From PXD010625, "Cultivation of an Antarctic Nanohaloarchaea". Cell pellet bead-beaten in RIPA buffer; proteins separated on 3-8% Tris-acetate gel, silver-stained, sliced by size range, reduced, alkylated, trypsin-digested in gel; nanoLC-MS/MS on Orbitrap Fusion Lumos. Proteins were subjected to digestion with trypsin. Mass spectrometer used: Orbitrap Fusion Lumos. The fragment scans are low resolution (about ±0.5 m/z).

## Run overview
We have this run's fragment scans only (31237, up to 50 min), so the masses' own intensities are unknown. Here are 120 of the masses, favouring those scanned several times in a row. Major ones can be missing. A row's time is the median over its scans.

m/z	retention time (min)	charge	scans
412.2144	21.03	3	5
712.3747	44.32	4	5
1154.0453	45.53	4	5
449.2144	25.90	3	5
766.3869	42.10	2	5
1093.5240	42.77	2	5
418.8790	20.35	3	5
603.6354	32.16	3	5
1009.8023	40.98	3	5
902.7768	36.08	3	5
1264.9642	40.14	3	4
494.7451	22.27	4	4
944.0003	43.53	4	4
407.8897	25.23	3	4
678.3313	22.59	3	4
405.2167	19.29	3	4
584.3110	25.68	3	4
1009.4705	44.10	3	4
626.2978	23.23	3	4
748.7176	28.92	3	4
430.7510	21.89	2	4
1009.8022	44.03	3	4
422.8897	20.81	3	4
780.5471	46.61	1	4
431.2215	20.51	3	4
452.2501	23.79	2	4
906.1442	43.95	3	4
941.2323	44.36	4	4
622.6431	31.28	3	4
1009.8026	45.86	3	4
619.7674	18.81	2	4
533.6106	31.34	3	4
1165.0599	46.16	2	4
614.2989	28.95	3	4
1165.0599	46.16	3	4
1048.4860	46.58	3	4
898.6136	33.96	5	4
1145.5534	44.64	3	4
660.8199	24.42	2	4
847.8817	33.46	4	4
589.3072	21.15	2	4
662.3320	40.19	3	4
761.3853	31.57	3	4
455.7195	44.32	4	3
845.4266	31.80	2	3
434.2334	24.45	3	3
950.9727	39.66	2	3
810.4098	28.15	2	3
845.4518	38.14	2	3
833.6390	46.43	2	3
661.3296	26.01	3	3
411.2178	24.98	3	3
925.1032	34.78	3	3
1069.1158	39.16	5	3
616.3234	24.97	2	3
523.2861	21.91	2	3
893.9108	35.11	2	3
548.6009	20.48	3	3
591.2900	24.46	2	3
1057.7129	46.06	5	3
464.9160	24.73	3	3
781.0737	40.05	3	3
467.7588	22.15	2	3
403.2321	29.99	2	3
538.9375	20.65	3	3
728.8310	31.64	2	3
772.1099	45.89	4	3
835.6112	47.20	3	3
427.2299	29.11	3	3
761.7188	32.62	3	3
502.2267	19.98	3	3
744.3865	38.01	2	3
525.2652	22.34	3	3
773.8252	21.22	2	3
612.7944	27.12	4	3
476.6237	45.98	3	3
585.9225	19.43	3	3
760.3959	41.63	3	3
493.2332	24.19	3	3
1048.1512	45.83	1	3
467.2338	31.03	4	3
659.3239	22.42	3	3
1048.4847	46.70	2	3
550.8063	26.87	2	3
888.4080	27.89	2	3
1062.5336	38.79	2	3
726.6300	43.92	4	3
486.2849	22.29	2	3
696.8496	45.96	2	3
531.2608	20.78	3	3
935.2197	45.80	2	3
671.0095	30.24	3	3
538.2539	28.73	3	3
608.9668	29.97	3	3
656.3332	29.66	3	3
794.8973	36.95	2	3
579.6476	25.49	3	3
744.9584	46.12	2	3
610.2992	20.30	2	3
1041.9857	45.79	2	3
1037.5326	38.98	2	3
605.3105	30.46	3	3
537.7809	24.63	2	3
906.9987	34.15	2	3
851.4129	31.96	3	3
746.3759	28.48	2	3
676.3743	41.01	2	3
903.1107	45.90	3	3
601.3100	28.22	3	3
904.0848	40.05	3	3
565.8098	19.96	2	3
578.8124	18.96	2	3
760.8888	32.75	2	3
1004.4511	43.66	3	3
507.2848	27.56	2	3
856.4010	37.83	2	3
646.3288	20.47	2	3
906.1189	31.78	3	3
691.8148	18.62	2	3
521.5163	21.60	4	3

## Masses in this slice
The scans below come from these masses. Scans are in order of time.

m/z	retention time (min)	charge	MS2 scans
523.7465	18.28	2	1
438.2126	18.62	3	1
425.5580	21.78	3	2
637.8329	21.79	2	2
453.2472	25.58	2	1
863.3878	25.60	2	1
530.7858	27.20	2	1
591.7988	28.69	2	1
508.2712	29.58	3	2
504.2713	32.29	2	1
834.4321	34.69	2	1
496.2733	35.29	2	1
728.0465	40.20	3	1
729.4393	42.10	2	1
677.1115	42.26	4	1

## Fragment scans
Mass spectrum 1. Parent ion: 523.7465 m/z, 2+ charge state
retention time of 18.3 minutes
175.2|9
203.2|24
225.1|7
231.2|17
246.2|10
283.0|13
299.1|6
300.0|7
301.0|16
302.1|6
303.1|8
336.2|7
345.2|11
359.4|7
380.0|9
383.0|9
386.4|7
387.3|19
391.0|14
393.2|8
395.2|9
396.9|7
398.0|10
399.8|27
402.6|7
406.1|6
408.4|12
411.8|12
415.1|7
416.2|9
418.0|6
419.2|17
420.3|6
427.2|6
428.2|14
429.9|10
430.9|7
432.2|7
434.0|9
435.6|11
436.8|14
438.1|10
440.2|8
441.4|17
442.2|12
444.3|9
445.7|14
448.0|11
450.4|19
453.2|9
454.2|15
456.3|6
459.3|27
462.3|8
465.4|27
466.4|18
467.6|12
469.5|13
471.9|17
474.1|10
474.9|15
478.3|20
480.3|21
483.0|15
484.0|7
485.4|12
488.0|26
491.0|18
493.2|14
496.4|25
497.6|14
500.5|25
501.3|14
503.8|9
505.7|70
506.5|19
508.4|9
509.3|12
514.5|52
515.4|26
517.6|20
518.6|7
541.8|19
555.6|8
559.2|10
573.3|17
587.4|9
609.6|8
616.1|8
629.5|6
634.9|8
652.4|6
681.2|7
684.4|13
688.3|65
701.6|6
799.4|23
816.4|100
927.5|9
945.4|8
Shortlist: {"TEQDNNVAR": "near certain, 99%"}
Assignments:
| m/z | ion |
|---|---|
| 175.2 | y1 |
| 203.2 | a2 |
| 231.2 | b2 |
| 246.2 | y2 |
| 345.2 | y3 |
| 456.3 | b4-H2O |
| 459.3 | y4 |
| 474.1 | b4 |
| 514.5 | parent-H2O++ |
| 573.3 | y5 |
| 688.3 | y6 |
| 816.4 | y7 |
| 945.4 | y8 |

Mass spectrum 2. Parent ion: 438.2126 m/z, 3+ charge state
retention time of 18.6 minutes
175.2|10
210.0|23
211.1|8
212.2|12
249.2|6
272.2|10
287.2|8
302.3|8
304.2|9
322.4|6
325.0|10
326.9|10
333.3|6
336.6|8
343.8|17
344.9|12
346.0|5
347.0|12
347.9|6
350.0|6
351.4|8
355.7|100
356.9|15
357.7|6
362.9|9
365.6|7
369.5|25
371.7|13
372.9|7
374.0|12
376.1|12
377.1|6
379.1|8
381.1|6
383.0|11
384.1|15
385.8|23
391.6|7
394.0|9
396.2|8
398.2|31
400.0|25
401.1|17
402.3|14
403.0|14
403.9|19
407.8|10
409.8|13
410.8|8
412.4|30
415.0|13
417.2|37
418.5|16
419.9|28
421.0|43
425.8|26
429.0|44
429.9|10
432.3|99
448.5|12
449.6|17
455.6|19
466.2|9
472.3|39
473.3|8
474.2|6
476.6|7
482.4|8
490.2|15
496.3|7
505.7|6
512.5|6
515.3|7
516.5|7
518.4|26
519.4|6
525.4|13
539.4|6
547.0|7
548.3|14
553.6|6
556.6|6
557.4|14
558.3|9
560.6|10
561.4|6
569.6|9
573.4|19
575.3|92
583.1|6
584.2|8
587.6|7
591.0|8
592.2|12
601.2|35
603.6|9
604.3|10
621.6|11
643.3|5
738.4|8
Shortlist: {"AERDEHGTIER": "near certain, 99%"}
Assignments:
| m/z | ion |
|---|---|
| 175.2 | y1 |
| 304.2 | y2 |
| 398.2 | b7++ |
| 417.2 | y3 |
| 421.0 | y7++ |
| 432.3 | parent-H2O+++ |
| 472.3 | b4 |
| 473.3 | b4 iso1 |
| 518.4 | y4 |
| 519.4 | y4 iso1 |
| 575.3 | y5 |
| 601.2 | b5 |
| 621.6 | y10++ |
| 738.4 | b6 |

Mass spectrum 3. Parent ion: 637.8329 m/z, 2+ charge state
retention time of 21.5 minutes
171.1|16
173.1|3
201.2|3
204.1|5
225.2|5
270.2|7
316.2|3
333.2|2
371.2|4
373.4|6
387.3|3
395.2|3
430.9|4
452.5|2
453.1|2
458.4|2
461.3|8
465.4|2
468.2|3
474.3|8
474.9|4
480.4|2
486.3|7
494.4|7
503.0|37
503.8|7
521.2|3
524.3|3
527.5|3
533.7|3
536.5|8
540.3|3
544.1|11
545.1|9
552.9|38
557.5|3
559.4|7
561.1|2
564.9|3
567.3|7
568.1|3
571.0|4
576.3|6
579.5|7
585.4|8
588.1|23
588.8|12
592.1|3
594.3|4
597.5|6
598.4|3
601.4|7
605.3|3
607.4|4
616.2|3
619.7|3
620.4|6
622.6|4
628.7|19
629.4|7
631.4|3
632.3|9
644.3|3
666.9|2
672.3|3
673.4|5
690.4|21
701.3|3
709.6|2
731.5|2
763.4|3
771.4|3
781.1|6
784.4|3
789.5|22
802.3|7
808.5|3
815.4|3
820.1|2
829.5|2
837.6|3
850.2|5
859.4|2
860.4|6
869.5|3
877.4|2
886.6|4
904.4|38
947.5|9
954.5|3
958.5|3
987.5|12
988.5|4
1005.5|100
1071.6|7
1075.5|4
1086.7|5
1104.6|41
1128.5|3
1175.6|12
Shortlist: {"VAVTDVNDKEGK": "near certain, 99%"}
Assignments:
| m/z | ion |
|---|---|
| 171.1 | b2 |
| 204.1 | y2 |
| 270.2 | b3 |
| 316.2 | y3-NH3 |
| 333.2 | y3 |
| 371.2 | b4 |
| 458.4 | a5 |
| 461.3 | y4 |
| 468.2 | b5-H2O |
| 486.3 | b5 |
| 503.0 | y9++ |
| 544.1 | y10-H2O++ |
| 552.9 | y10++ |
| 567.3 | b6-H2O |
| 568.1 | b6-H2O iso1 |
| 576.3 | y5 |
| 585.4 | b6 |
| 628.7 | parent-H2O++ |
| 690.4 | y6 |
| 771.4 | y7-H2O |
| 789.5 | y7 |
| 886.6 | y8-H2O |
| 904.4 | y8 |
| 987.5 | y9-H2O |
| 1005.5 | y9 |
| 1071.6 | b10 |
| 1086.7 | y10-H2O |
| 1104.6 | y10 |
| 1128.5 | b11 |
| 1175.6 | y11 |

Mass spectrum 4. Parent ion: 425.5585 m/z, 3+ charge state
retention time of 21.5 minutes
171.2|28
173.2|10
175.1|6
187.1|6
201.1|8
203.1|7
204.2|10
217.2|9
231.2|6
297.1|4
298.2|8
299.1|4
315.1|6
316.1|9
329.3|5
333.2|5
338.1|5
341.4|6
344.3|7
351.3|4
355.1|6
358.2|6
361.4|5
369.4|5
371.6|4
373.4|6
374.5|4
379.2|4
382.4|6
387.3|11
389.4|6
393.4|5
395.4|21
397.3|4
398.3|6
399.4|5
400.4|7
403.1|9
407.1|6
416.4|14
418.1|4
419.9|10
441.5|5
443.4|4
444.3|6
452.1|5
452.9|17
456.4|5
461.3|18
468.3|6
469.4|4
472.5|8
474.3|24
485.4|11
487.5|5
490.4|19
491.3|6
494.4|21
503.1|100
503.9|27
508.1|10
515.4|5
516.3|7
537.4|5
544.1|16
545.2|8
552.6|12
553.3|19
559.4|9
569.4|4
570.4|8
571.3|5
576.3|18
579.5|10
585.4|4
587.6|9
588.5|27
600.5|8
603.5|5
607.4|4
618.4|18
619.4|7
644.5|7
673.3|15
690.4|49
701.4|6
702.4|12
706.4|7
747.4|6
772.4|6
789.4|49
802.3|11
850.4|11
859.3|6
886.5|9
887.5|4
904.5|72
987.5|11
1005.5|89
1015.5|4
The same neutral mass as scan 3, at another charge and at about the same time. Recurring here: that scan's y3, y4, y5, y6, y7, y8, y9 and y9++.
Shortlist: {"VAVTDVNDKEGK": "near certain, 99%"}
Assignments:
| m/z | ion |
|---|---|
| 171.2 | b2 |
| 187.1 | y2-NH3 |
| 204.2 | y2 |
| 333.2 | y3 |
| 395.4 | y7++ |
| 419.9 | parent-H2O+++ |
| 452.9 | y8++ |
| 461.3 | y4 |
| 468.3 | b5-H2O |
| 494.4 | y9-H2O++ |
| 503.1 | y9++ |
| 576.3 | y5 |
| 579.5 | y11-H2O++ |
| 585.4 | b6 |
| 588.5 | y11++ |
| 673.3 | y6-NH3 |
| 690.4 | y6 |
| 789.4 | y7 |
| 904.5 | y8 |
| 987.5 | y9-H2O |
| 1005.5 | y9 |

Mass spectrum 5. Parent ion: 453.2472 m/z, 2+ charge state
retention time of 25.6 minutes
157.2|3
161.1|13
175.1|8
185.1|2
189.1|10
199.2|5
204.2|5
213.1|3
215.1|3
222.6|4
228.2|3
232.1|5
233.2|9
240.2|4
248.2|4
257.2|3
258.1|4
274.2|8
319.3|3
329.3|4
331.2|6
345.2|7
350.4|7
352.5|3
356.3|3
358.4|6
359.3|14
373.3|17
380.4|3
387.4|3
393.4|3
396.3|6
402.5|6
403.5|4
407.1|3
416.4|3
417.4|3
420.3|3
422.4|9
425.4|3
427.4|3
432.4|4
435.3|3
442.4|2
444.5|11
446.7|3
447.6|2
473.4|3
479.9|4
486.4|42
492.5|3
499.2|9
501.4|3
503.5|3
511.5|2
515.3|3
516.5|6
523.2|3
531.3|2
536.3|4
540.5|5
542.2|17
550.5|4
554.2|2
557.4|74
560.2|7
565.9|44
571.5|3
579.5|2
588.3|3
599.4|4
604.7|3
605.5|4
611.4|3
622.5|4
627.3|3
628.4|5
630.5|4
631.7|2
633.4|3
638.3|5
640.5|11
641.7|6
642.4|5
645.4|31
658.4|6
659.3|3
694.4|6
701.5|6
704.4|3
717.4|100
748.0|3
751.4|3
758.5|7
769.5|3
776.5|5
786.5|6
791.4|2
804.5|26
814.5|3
Shortlist: {"TSC(+57.02)ALVVR": "near certain, 98%"}
Assignments:
| m/z | ion |
|---|---|
| 161.1 | a2 |
| 175.1 | y1 |
| 189.1 | b2 |
| 274.2 | y2 |
| 331.2 | b3-H2O |
| 359.3 | y6++ |
| 373.3 | y3 |
| 444.5 | parent-H2O++ |
| 486.4 | y4 |
| 557.4 | y5 |
| 717.4 | y6 |
| 786.5 | y7-H2O |
| 804.5 | y7 |

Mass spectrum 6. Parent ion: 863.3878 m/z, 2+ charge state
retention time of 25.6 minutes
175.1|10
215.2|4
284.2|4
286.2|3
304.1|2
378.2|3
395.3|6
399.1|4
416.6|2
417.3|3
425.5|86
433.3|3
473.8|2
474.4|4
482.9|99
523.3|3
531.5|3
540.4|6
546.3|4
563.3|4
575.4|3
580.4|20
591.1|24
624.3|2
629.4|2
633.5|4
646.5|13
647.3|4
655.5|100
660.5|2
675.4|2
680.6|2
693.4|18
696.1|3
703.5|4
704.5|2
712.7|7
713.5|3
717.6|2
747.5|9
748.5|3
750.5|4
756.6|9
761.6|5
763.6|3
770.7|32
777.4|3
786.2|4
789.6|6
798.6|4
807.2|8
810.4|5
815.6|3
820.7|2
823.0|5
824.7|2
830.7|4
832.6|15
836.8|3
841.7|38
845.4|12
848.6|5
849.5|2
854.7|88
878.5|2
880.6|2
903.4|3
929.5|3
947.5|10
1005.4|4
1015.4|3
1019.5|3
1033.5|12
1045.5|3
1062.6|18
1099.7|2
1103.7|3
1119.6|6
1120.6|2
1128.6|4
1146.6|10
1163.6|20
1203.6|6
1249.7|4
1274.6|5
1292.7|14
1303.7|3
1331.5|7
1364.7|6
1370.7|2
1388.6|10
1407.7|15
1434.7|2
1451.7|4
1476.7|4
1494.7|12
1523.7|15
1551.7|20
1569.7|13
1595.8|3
Shortlist: {"(+42.01)-ATSDETDDRIGQGYR": "near certain, 99%"}
Assignments:
| m/z | ion |
|---|---|
| 175.1 | y1 |
| 215.2 | b2 |
| 284.2 | b3-H2O |
| 378.2 | y3-NH3 |
| 395.3 | y3 |
| 399.1 | b4-H2O |
| 417.3 | b4 |
| 425.5 | y7++ |
| 482.9 | y8++ |
| 523.3 | y4 |
| 540.4 | y9++ |
| 546.3 | b5 |
| 563.3 | y5-NH3 |
| 580.4 | y5 |
| 591.1 | y10++ |
| 629.4 | b6-H2O |
| 646.5 | y11-H2O++ |
| 655.5 | y11++ |
| 675.4 | y6-H2O |
| 693.4 | y6 |
| 747.5 | y13-H2O++ |
| 756.6 | y13++ |
| 832.6 | y7-NH3 |
| 854.7 | parent-H2O++ |
| 947.5 | y8-NH3 |
| 1015.4 | b9-H2O |
| 1033.5 | b9 |
| 1062.6 | y9-NH3 |
| 1128.6 | b10-H2O |
| 1146.6 | b10 |
| 1163.6 | y10-NH3 |
| 1203.6 | b11 |
| 1292.7 | y11-NH3 |
| 1370.7 | b13-H2O |
| 1388.6 | b13 |
| 1407.7 | y12-NH3 |
| 1494.7 | y13-NH3 |
| 1523.7 | a14 |
| 1551.7 | b14 |
| 1595.8 | y14-NH3 |

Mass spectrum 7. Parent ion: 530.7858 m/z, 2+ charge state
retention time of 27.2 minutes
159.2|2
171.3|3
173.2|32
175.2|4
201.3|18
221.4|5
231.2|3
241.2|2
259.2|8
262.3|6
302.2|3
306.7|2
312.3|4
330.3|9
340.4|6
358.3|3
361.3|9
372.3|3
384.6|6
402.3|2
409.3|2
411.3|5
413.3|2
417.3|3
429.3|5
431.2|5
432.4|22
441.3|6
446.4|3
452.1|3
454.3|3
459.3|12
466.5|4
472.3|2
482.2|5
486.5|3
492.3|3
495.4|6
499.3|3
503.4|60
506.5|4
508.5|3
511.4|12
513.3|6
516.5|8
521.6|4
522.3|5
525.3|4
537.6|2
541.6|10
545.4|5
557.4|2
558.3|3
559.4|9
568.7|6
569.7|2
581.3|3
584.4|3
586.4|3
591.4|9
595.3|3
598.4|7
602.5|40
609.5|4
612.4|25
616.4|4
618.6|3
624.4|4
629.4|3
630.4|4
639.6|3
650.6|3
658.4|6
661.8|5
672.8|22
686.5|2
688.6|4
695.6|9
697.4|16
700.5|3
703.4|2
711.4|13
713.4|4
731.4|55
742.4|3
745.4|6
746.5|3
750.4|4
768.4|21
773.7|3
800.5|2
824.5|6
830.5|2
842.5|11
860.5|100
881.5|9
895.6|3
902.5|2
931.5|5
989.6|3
Shortlist: {"SLEEVAAVSR": "near certain, 99%"}
Assignments:
| m/z | ion |
|---|---|
| 173.2 | a2 |
| 175.2 | y1 |
| 201.3 | b2 |
| 262.3 | y2 |
| 302.2 | a3 |
| 312.3 | b3-H2O |
| 330.3 | b3 |
| 361.3 | y3 |
| 432.4 | y4 |
| 441.3 | b4-H2O |
| 459.3 | b4 |
| 503.4 | y5 |
| 558.3 | b5 |
| 602.5 | y6 |
| 612.4 | b6-NH3 |
| 629.4 | b6 |
| 700.5 | b7 |
| 731.4 | y7 |
| 842.5 | y8-H2O |
| 860.5 | y8 |

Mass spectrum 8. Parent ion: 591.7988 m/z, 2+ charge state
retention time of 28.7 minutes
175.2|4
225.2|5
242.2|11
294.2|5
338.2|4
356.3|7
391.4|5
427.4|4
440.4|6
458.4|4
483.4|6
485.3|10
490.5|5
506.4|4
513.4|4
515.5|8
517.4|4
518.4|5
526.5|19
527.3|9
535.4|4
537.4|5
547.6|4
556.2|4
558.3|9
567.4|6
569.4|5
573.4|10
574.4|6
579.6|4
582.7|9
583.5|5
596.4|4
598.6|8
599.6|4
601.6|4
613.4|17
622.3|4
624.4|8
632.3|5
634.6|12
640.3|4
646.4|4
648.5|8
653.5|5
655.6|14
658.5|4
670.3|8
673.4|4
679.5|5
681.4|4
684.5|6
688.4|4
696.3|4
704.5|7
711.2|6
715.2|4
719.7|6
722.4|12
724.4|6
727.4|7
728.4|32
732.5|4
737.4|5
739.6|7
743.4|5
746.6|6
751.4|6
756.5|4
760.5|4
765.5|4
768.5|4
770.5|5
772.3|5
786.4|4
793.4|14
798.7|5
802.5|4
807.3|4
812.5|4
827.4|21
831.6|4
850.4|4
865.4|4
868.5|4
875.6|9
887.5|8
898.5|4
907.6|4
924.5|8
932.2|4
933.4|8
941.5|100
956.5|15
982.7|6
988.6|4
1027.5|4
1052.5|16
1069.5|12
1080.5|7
Shortlist: {"IQNVDQFYR": "near certain, 99%"}
Assignments:
| m/z | ion |
|---|---|
| 175.2 | y1 |
| 225.2 | b2-NH3 |
| 242.2 | b2 |
| 356.3 | b3 |
| 485.3 | y3 |
| 526.5 | y8-H2O++ |
| 582.7 | parent-H2O++ |
| 596.4 | y4-NH3 |
| 613.4 | y4 |
| 681.4 | b6-NH3 |
| 728.4 | y5 |
| 827.4 | y6 |
| 924.5 | y7-NH3 |
| 941.5 | y7 |
| 1052.5 | y8-NH3 |
| 1069.5 | y8 |

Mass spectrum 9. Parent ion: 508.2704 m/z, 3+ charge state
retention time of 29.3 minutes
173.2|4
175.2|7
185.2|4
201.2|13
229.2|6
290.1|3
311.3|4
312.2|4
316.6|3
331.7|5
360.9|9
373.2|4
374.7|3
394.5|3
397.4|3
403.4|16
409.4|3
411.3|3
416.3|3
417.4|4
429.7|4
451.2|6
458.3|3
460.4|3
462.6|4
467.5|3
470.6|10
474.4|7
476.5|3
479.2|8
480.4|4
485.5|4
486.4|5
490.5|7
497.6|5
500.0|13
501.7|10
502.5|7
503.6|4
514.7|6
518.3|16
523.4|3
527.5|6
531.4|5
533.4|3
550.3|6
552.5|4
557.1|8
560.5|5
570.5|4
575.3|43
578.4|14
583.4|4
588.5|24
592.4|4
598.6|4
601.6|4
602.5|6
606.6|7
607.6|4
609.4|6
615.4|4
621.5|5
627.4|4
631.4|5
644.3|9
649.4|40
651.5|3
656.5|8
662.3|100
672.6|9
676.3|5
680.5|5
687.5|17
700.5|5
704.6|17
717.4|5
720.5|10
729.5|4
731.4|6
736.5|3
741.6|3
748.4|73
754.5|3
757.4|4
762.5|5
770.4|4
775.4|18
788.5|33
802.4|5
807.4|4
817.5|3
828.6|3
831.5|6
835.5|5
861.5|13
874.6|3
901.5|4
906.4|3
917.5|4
Shortlist: {"GGNLHVAVISGDIDR": "near certain, 99%"}
Assignments:
| m/z | ion |
|---|---|
| 175.2 | y1 |
| 201.2 | a3 |
| 229.2 | b3 |
| 290.1 | y2 |
| 403.4 | y3 |
| 470.6 | y13+++ |
| 479.2 | b5 |
| 518.3 | y4 |
| 575.3 | y5 |
| 578.4 | b6 |
| 644.3 | y6-H2O |
| 649.4 | b7 |
| 662.3 | y6 |
| 748.4 | b8 |
| 775.4 | y7 |
| 861.5 | b9 |
| 874.6 | y8 |

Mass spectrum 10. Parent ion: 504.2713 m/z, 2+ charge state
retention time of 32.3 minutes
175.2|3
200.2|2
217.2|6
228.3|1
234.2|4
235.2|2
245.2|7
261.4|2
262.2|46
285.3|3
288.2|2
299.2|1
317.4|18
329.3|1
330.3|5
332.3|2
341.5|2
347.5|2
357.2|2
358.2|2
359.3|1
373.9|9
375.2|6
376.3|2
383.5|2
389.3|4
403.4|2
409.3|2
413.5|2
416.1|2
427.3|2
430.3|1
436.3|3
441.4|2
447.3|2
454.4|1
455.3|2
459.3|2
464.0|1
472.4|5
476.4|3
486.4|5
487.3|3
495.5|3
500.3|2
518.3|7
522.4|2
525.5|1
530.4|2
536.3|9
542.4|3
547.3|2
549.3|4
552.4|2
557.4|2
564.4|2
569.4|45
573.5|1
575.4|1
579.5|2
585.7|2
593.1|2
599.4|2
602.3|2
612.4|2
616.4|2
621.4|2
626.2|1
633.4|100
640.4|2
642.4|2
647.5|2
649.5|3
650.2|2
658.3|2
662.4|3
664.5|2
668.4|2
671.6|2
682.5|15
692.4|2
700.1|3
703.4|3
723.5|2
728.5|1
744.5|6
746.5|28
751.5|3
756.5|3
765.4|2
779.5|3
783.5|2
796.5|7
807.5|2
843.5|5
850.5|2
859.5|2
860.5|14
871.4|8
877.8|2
Shortlist: {"FNLPM(+15.99)TLR": "near certain, 99%"}
Assignments:
| m/z | ion |
|---|---|
| 175.2 | y1 |
| 234.2 | a2 |
| 245.2 | b2-NH3 |
| 262.2 | b2 |
| 317.4 | y5++ |
| 373.9 | y6++ |
| 375.2 | b3 |
| 376.3 | b3 iso1 |
| 389.3 | y3 |
| 455.3 | b4-NH3 |
| 472.4 | b4 |
| 518.3 | y4-H2O |
| 536.3 | y4 |
| 602.3 | b5-NH3 |
| 616.4 | y5-NH3 |
| 633.4 | y5 |
| 703.4 | b6-NH3 |
| 746.5 | y6 |
| 843.5 | y7-NH3 |
| 860.5 | y7 |

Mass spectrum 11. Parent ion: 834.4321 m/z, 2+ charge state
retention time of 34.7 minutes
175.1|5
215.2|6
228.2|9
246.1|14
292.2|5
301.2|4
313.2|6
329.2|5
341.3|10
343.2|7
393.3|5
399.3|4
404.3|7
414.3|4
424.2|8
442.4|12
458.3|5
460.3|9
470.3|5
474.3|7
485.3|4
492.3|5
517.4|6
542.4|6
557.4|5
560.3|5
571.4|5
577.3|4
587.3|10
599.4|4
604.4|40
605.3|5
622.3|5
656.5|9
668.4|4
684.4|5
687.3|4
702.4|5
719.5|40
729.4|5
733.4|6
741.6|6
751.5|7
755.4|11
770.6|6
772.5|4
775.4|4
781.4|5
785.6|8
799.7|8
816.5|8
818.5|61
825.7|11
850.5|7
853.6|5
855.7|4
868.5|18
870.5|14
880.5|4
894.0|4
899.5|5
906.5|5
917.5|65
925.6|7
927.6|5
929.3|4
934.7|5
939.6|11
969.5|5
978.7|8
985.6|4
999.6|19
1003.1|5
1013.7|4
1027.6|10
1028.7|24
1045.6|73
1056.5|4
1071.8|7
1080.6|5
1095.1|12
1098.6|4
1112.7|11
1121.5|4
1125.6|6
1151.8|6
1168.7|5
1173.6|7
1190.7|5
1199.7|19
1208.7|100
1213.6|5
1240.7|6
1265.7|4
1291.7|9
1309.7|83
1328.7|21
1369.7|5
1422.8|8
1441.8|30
Shortlist: {"SGTLTYQVVSNLTER": "near certain, 99%"}
Assignments:
| m/z | ion |
|---|---|
| 175.1 | y1 |
| 228.2 | b3-H2O |
| 246.1 | b3 |
| 341.3 | b4-H2O |
| 442.4 | b5-H2O |
| 460.3 | b5 |
| 702.4 | y6-NH3 |
| 719.5 | y6 |
| 733.4 | b7-H2O |
| 751.5 | b7 |
| 818.5 | y7 |
| 825.7 | parent-H2O++ |
| 850.5 | b8 |
| 899.5 | y8-H2O |
| 917.5 | y8 |
| 1027.6 | y9-H2O |
| 1028.7 | y9-NH3 |
| 1045.6 | y9 |
| 1190.7 | y10-H2O |
| 1208.7 | y10 |
| 1291.7 | y11-H2O |
| 1309.7 | y11 |
| 1422.8 | y12 |

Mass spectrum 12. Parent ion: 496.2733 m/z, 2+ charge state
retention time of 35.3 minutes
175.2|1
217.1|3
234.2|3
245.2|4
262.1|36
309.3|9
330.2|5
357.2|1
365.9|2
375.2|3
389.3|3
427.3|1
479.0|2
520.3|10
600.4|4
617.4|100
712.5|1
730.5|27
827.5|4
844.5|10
Compared with scan 10, the neutral mass is about 16.00 Da lighter. Recurring here: that scan's b2, b3, y1 and y3. Moved by the same mass, divided by the ion's charge: scan 10's y4 to 520.3, y5 to 617.4, y5++ to 309.3, y6 to 730.5, y6++ to 365.9.
Shortlist: {"FNLPMTLR": "near certain, 99%"}
Assignments:
| m/z | ion |
|---|---|
| 175.2 | y1 |
| 234.2 | a2 |
| 245.2 | b2-NH3 |
| 262.1 | b2 |
| 309.3 | y5++ |
| 357.2 | b3-H2O |
| 365.9 | y6++ |
| 375.2 | b3 |
| 389.3 | y3 |
| 520.3 | y4 |
| 600.4 | y5-NH3 |
| 617.4 | y5 |
| 712.5 | y6-H2O |
| 730.5 | y6 |
| 827.5 | y7-NH3 |
| 844.5 | y7 |

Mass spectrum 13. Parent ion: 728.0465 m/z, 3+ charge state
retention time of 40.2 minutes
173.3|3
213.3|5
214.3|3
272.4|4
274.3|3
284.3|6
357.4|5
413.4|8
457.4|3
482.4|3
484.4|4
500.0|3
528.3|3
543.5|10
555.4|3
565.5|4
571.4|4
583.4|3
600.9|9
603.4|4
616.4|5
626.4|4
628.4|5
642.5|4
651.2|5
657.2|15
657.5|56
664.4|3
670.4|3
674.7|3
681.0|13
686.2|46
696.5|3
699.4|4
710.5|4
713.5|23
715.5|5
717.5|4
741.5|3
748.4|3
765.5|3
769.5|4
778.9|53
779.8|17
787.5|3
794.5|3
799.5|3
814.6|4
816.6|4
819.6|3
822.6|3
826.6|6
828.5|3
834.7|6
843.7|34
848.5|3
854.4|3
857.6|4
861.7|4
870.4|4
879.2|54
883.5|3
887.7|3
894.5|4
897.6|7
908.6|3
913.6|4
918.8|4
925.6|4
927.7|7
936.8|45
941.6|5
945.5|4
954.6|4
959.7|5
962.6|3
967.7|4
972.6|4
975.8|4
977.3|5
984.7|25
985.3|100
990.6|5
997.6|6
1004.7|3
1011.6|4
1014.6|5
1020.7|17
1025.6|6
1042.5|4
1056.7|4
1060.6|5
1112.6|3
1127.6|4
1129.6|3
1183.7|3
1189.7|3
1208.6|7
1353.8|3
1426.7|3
Shortlist: {"AAAPDAEWGLASEALADLRVR": "near certain, 99%"}
Assignments:
| m/z | ion |
|---|---|
| 274.3 | y2 |
| 413.4 | y3-NH3 |
| 543.5 | y4 |
| 565.5 | y10++ |
| 600.9 | y11++ |
| 657.5 | y12++ |
| 681.0 | y19+++ |
| 686.2 | y13++ |
| 778.9 | y14++ |
| 843.7 | y15++ |
| 879.2 | y16++ |
| 913.6 | y8 |
| 936.8 | y17++ |
| 985.3 | y18++ |
| 1020.7 | y19++ |
| 1042.5 | y9 |
| 1129.6 | y10 |

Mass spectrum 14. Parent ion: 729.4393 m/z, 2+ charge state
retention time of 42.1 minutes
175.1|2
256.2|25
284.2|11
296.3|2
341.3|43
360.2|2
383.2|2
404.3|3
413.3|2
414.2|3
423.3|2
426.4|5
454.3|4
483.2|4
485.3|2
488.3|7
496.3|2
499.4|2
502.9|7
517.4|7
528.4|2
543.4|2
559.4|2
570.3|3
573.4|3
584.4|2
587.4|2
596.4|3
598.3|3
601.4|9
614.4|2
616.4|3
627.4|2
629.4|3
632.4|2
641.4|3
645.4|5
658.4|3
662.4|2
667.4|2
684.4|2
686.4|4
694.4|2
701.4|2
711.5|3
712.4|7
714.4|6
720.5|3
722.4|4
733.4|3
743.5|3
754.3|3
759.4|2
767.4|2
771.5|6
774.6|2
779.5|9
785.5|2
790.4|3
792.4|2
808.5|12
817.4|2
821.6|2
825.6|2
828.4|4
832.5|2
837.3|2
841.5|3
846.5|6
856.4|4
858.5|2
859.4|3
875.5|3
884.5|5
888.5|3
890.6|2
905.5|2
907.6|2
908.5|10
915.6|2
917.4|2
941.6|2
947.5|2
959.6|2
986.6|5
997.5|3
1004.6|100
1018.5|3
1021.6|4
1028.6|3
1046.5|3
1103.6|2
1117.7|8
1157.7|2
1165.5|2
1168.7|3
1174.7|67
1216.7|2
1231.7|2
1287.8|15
Shortlist: {"(+57.02)-ILGLPVYQLLGSK": "very likely, 90%"}
Assignments:
| m/z | ion |
|---|---|
| 256.2 | a2 |
| 284.2 | b2 |
| 341.3 | b3 |
| 404.3 | y4 |
| 426.4 | a4 |
| 454.3 | b4 |
| 499.4 | y5-H2O |
| 517.4 | y5 |
| 627.4 | y6-H2O |
| 632.4 | b6-H2O |
| 645.4 | y6 |
| 785.5 | a7 |
| 790.4 | y7-H2O |
| 808.5 | y7 |
| 907.6 | y8 |
| 941.6 | b8 |
| 986.6 | y9-H2O |
| 1004.6 | y9 |
| 1117.7 | y10 |
| 1157.7 | y11-NH3 |
| 1174.7 | y11 |
| 1287.8 | y12 |

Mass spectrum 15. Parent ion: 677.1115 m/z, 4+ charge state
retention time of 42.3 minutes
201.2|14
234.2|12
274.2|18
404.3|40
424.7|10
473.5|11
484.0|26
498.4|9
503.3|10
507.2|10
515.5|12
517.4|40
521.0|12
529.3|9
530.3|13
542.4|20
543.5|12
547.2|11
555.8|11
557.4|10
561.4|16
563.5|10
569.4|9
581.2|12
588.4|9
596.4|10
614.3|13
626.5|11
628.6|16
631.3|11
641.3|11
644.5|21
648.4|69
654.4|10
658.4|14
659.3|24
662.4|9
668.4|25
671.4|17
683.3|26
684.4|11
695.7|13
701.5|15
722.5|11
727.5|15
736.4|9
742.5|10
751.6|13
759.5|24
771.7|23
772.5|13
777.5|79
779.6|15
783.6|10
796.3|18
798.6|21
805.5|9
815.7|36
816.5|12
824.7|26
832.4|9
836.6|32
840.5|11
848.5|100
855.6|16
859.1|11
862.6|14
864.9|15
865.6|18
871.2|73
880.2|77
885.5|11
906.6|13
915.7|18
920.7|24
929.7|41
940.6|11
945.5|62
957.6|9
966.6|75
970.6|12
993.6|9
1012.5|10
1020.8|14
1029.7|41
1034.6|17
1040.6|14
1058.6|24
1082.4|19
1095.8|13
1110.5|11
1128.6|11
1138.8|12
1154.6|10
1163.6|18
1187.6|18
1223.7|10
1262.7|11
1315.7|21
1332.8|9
Shortlist: {"LSTKLTGDEIEQKVESVAEMLGISK": "near certain, 99%"}
Assignments:
| m/z | ion |
|---|---|
| 201.2 | b2 |
| 234.2 | y2 |
| 274.2 | a3 |
| 404.3 | y4 |
| 473.5 | b9++ |
| 517.4 | y5 |
| 644.5 | b6 |
| 648.4 | y6 |
| 658.4 | b12++ |
| 701.5 | b7 |
| 722.5 | b13++ |
| 777.5 | y7 |
| 824.7 | y15++ |
| 836.6 | b15++ |
| 848.5 | y8 |
| 871.2 | b16-H2O++ |
| 880.2 | b16++ |
| 929.7 | b17++ |
| 945.5 | b9 or y17++ |
| 1029.7 | b19++ |
| 1034.6 | y10 |
| 1040.6 | b10-H2O |
| 1058.6 | b10 |
| 1138.8 | y21++ |
| 1163.6 | y11 |
| 1187.6 | b11 |
| 1262.7 | y12 |
| 1315.7 | b12 |

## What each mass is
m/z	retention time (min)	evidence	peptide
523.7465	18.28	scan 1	TEQDNNVAR
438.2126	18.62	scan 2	AERDEHGTIER
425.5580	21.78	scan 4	VAVTDVNDKEGK
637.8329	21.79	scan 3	VAVTDVNDKEGK
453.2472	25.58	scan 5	TSC(+57.02)ALVVR
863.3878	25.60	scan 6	(+42.01)-ATSDETDDRIGQGYR
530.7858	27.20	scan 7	SLEEVAAVSR
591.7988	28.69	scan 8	IQNVDQFYR
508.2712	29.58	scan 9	GGNLHVAVISGDIDR
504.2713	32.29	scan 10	FNLPM(+15.99)TLR
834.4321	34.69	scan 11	SGTLTYQVVSNLTER
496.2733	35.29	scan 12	FNLPMTLR
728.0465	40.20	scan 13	AAAPDAEWGLASEALADLRVR
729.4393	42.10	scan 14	(+57.02)-ILGLPVYQLLGSK
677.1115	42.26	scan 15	LSTKLTGDEIEQKVESVAEMLGISK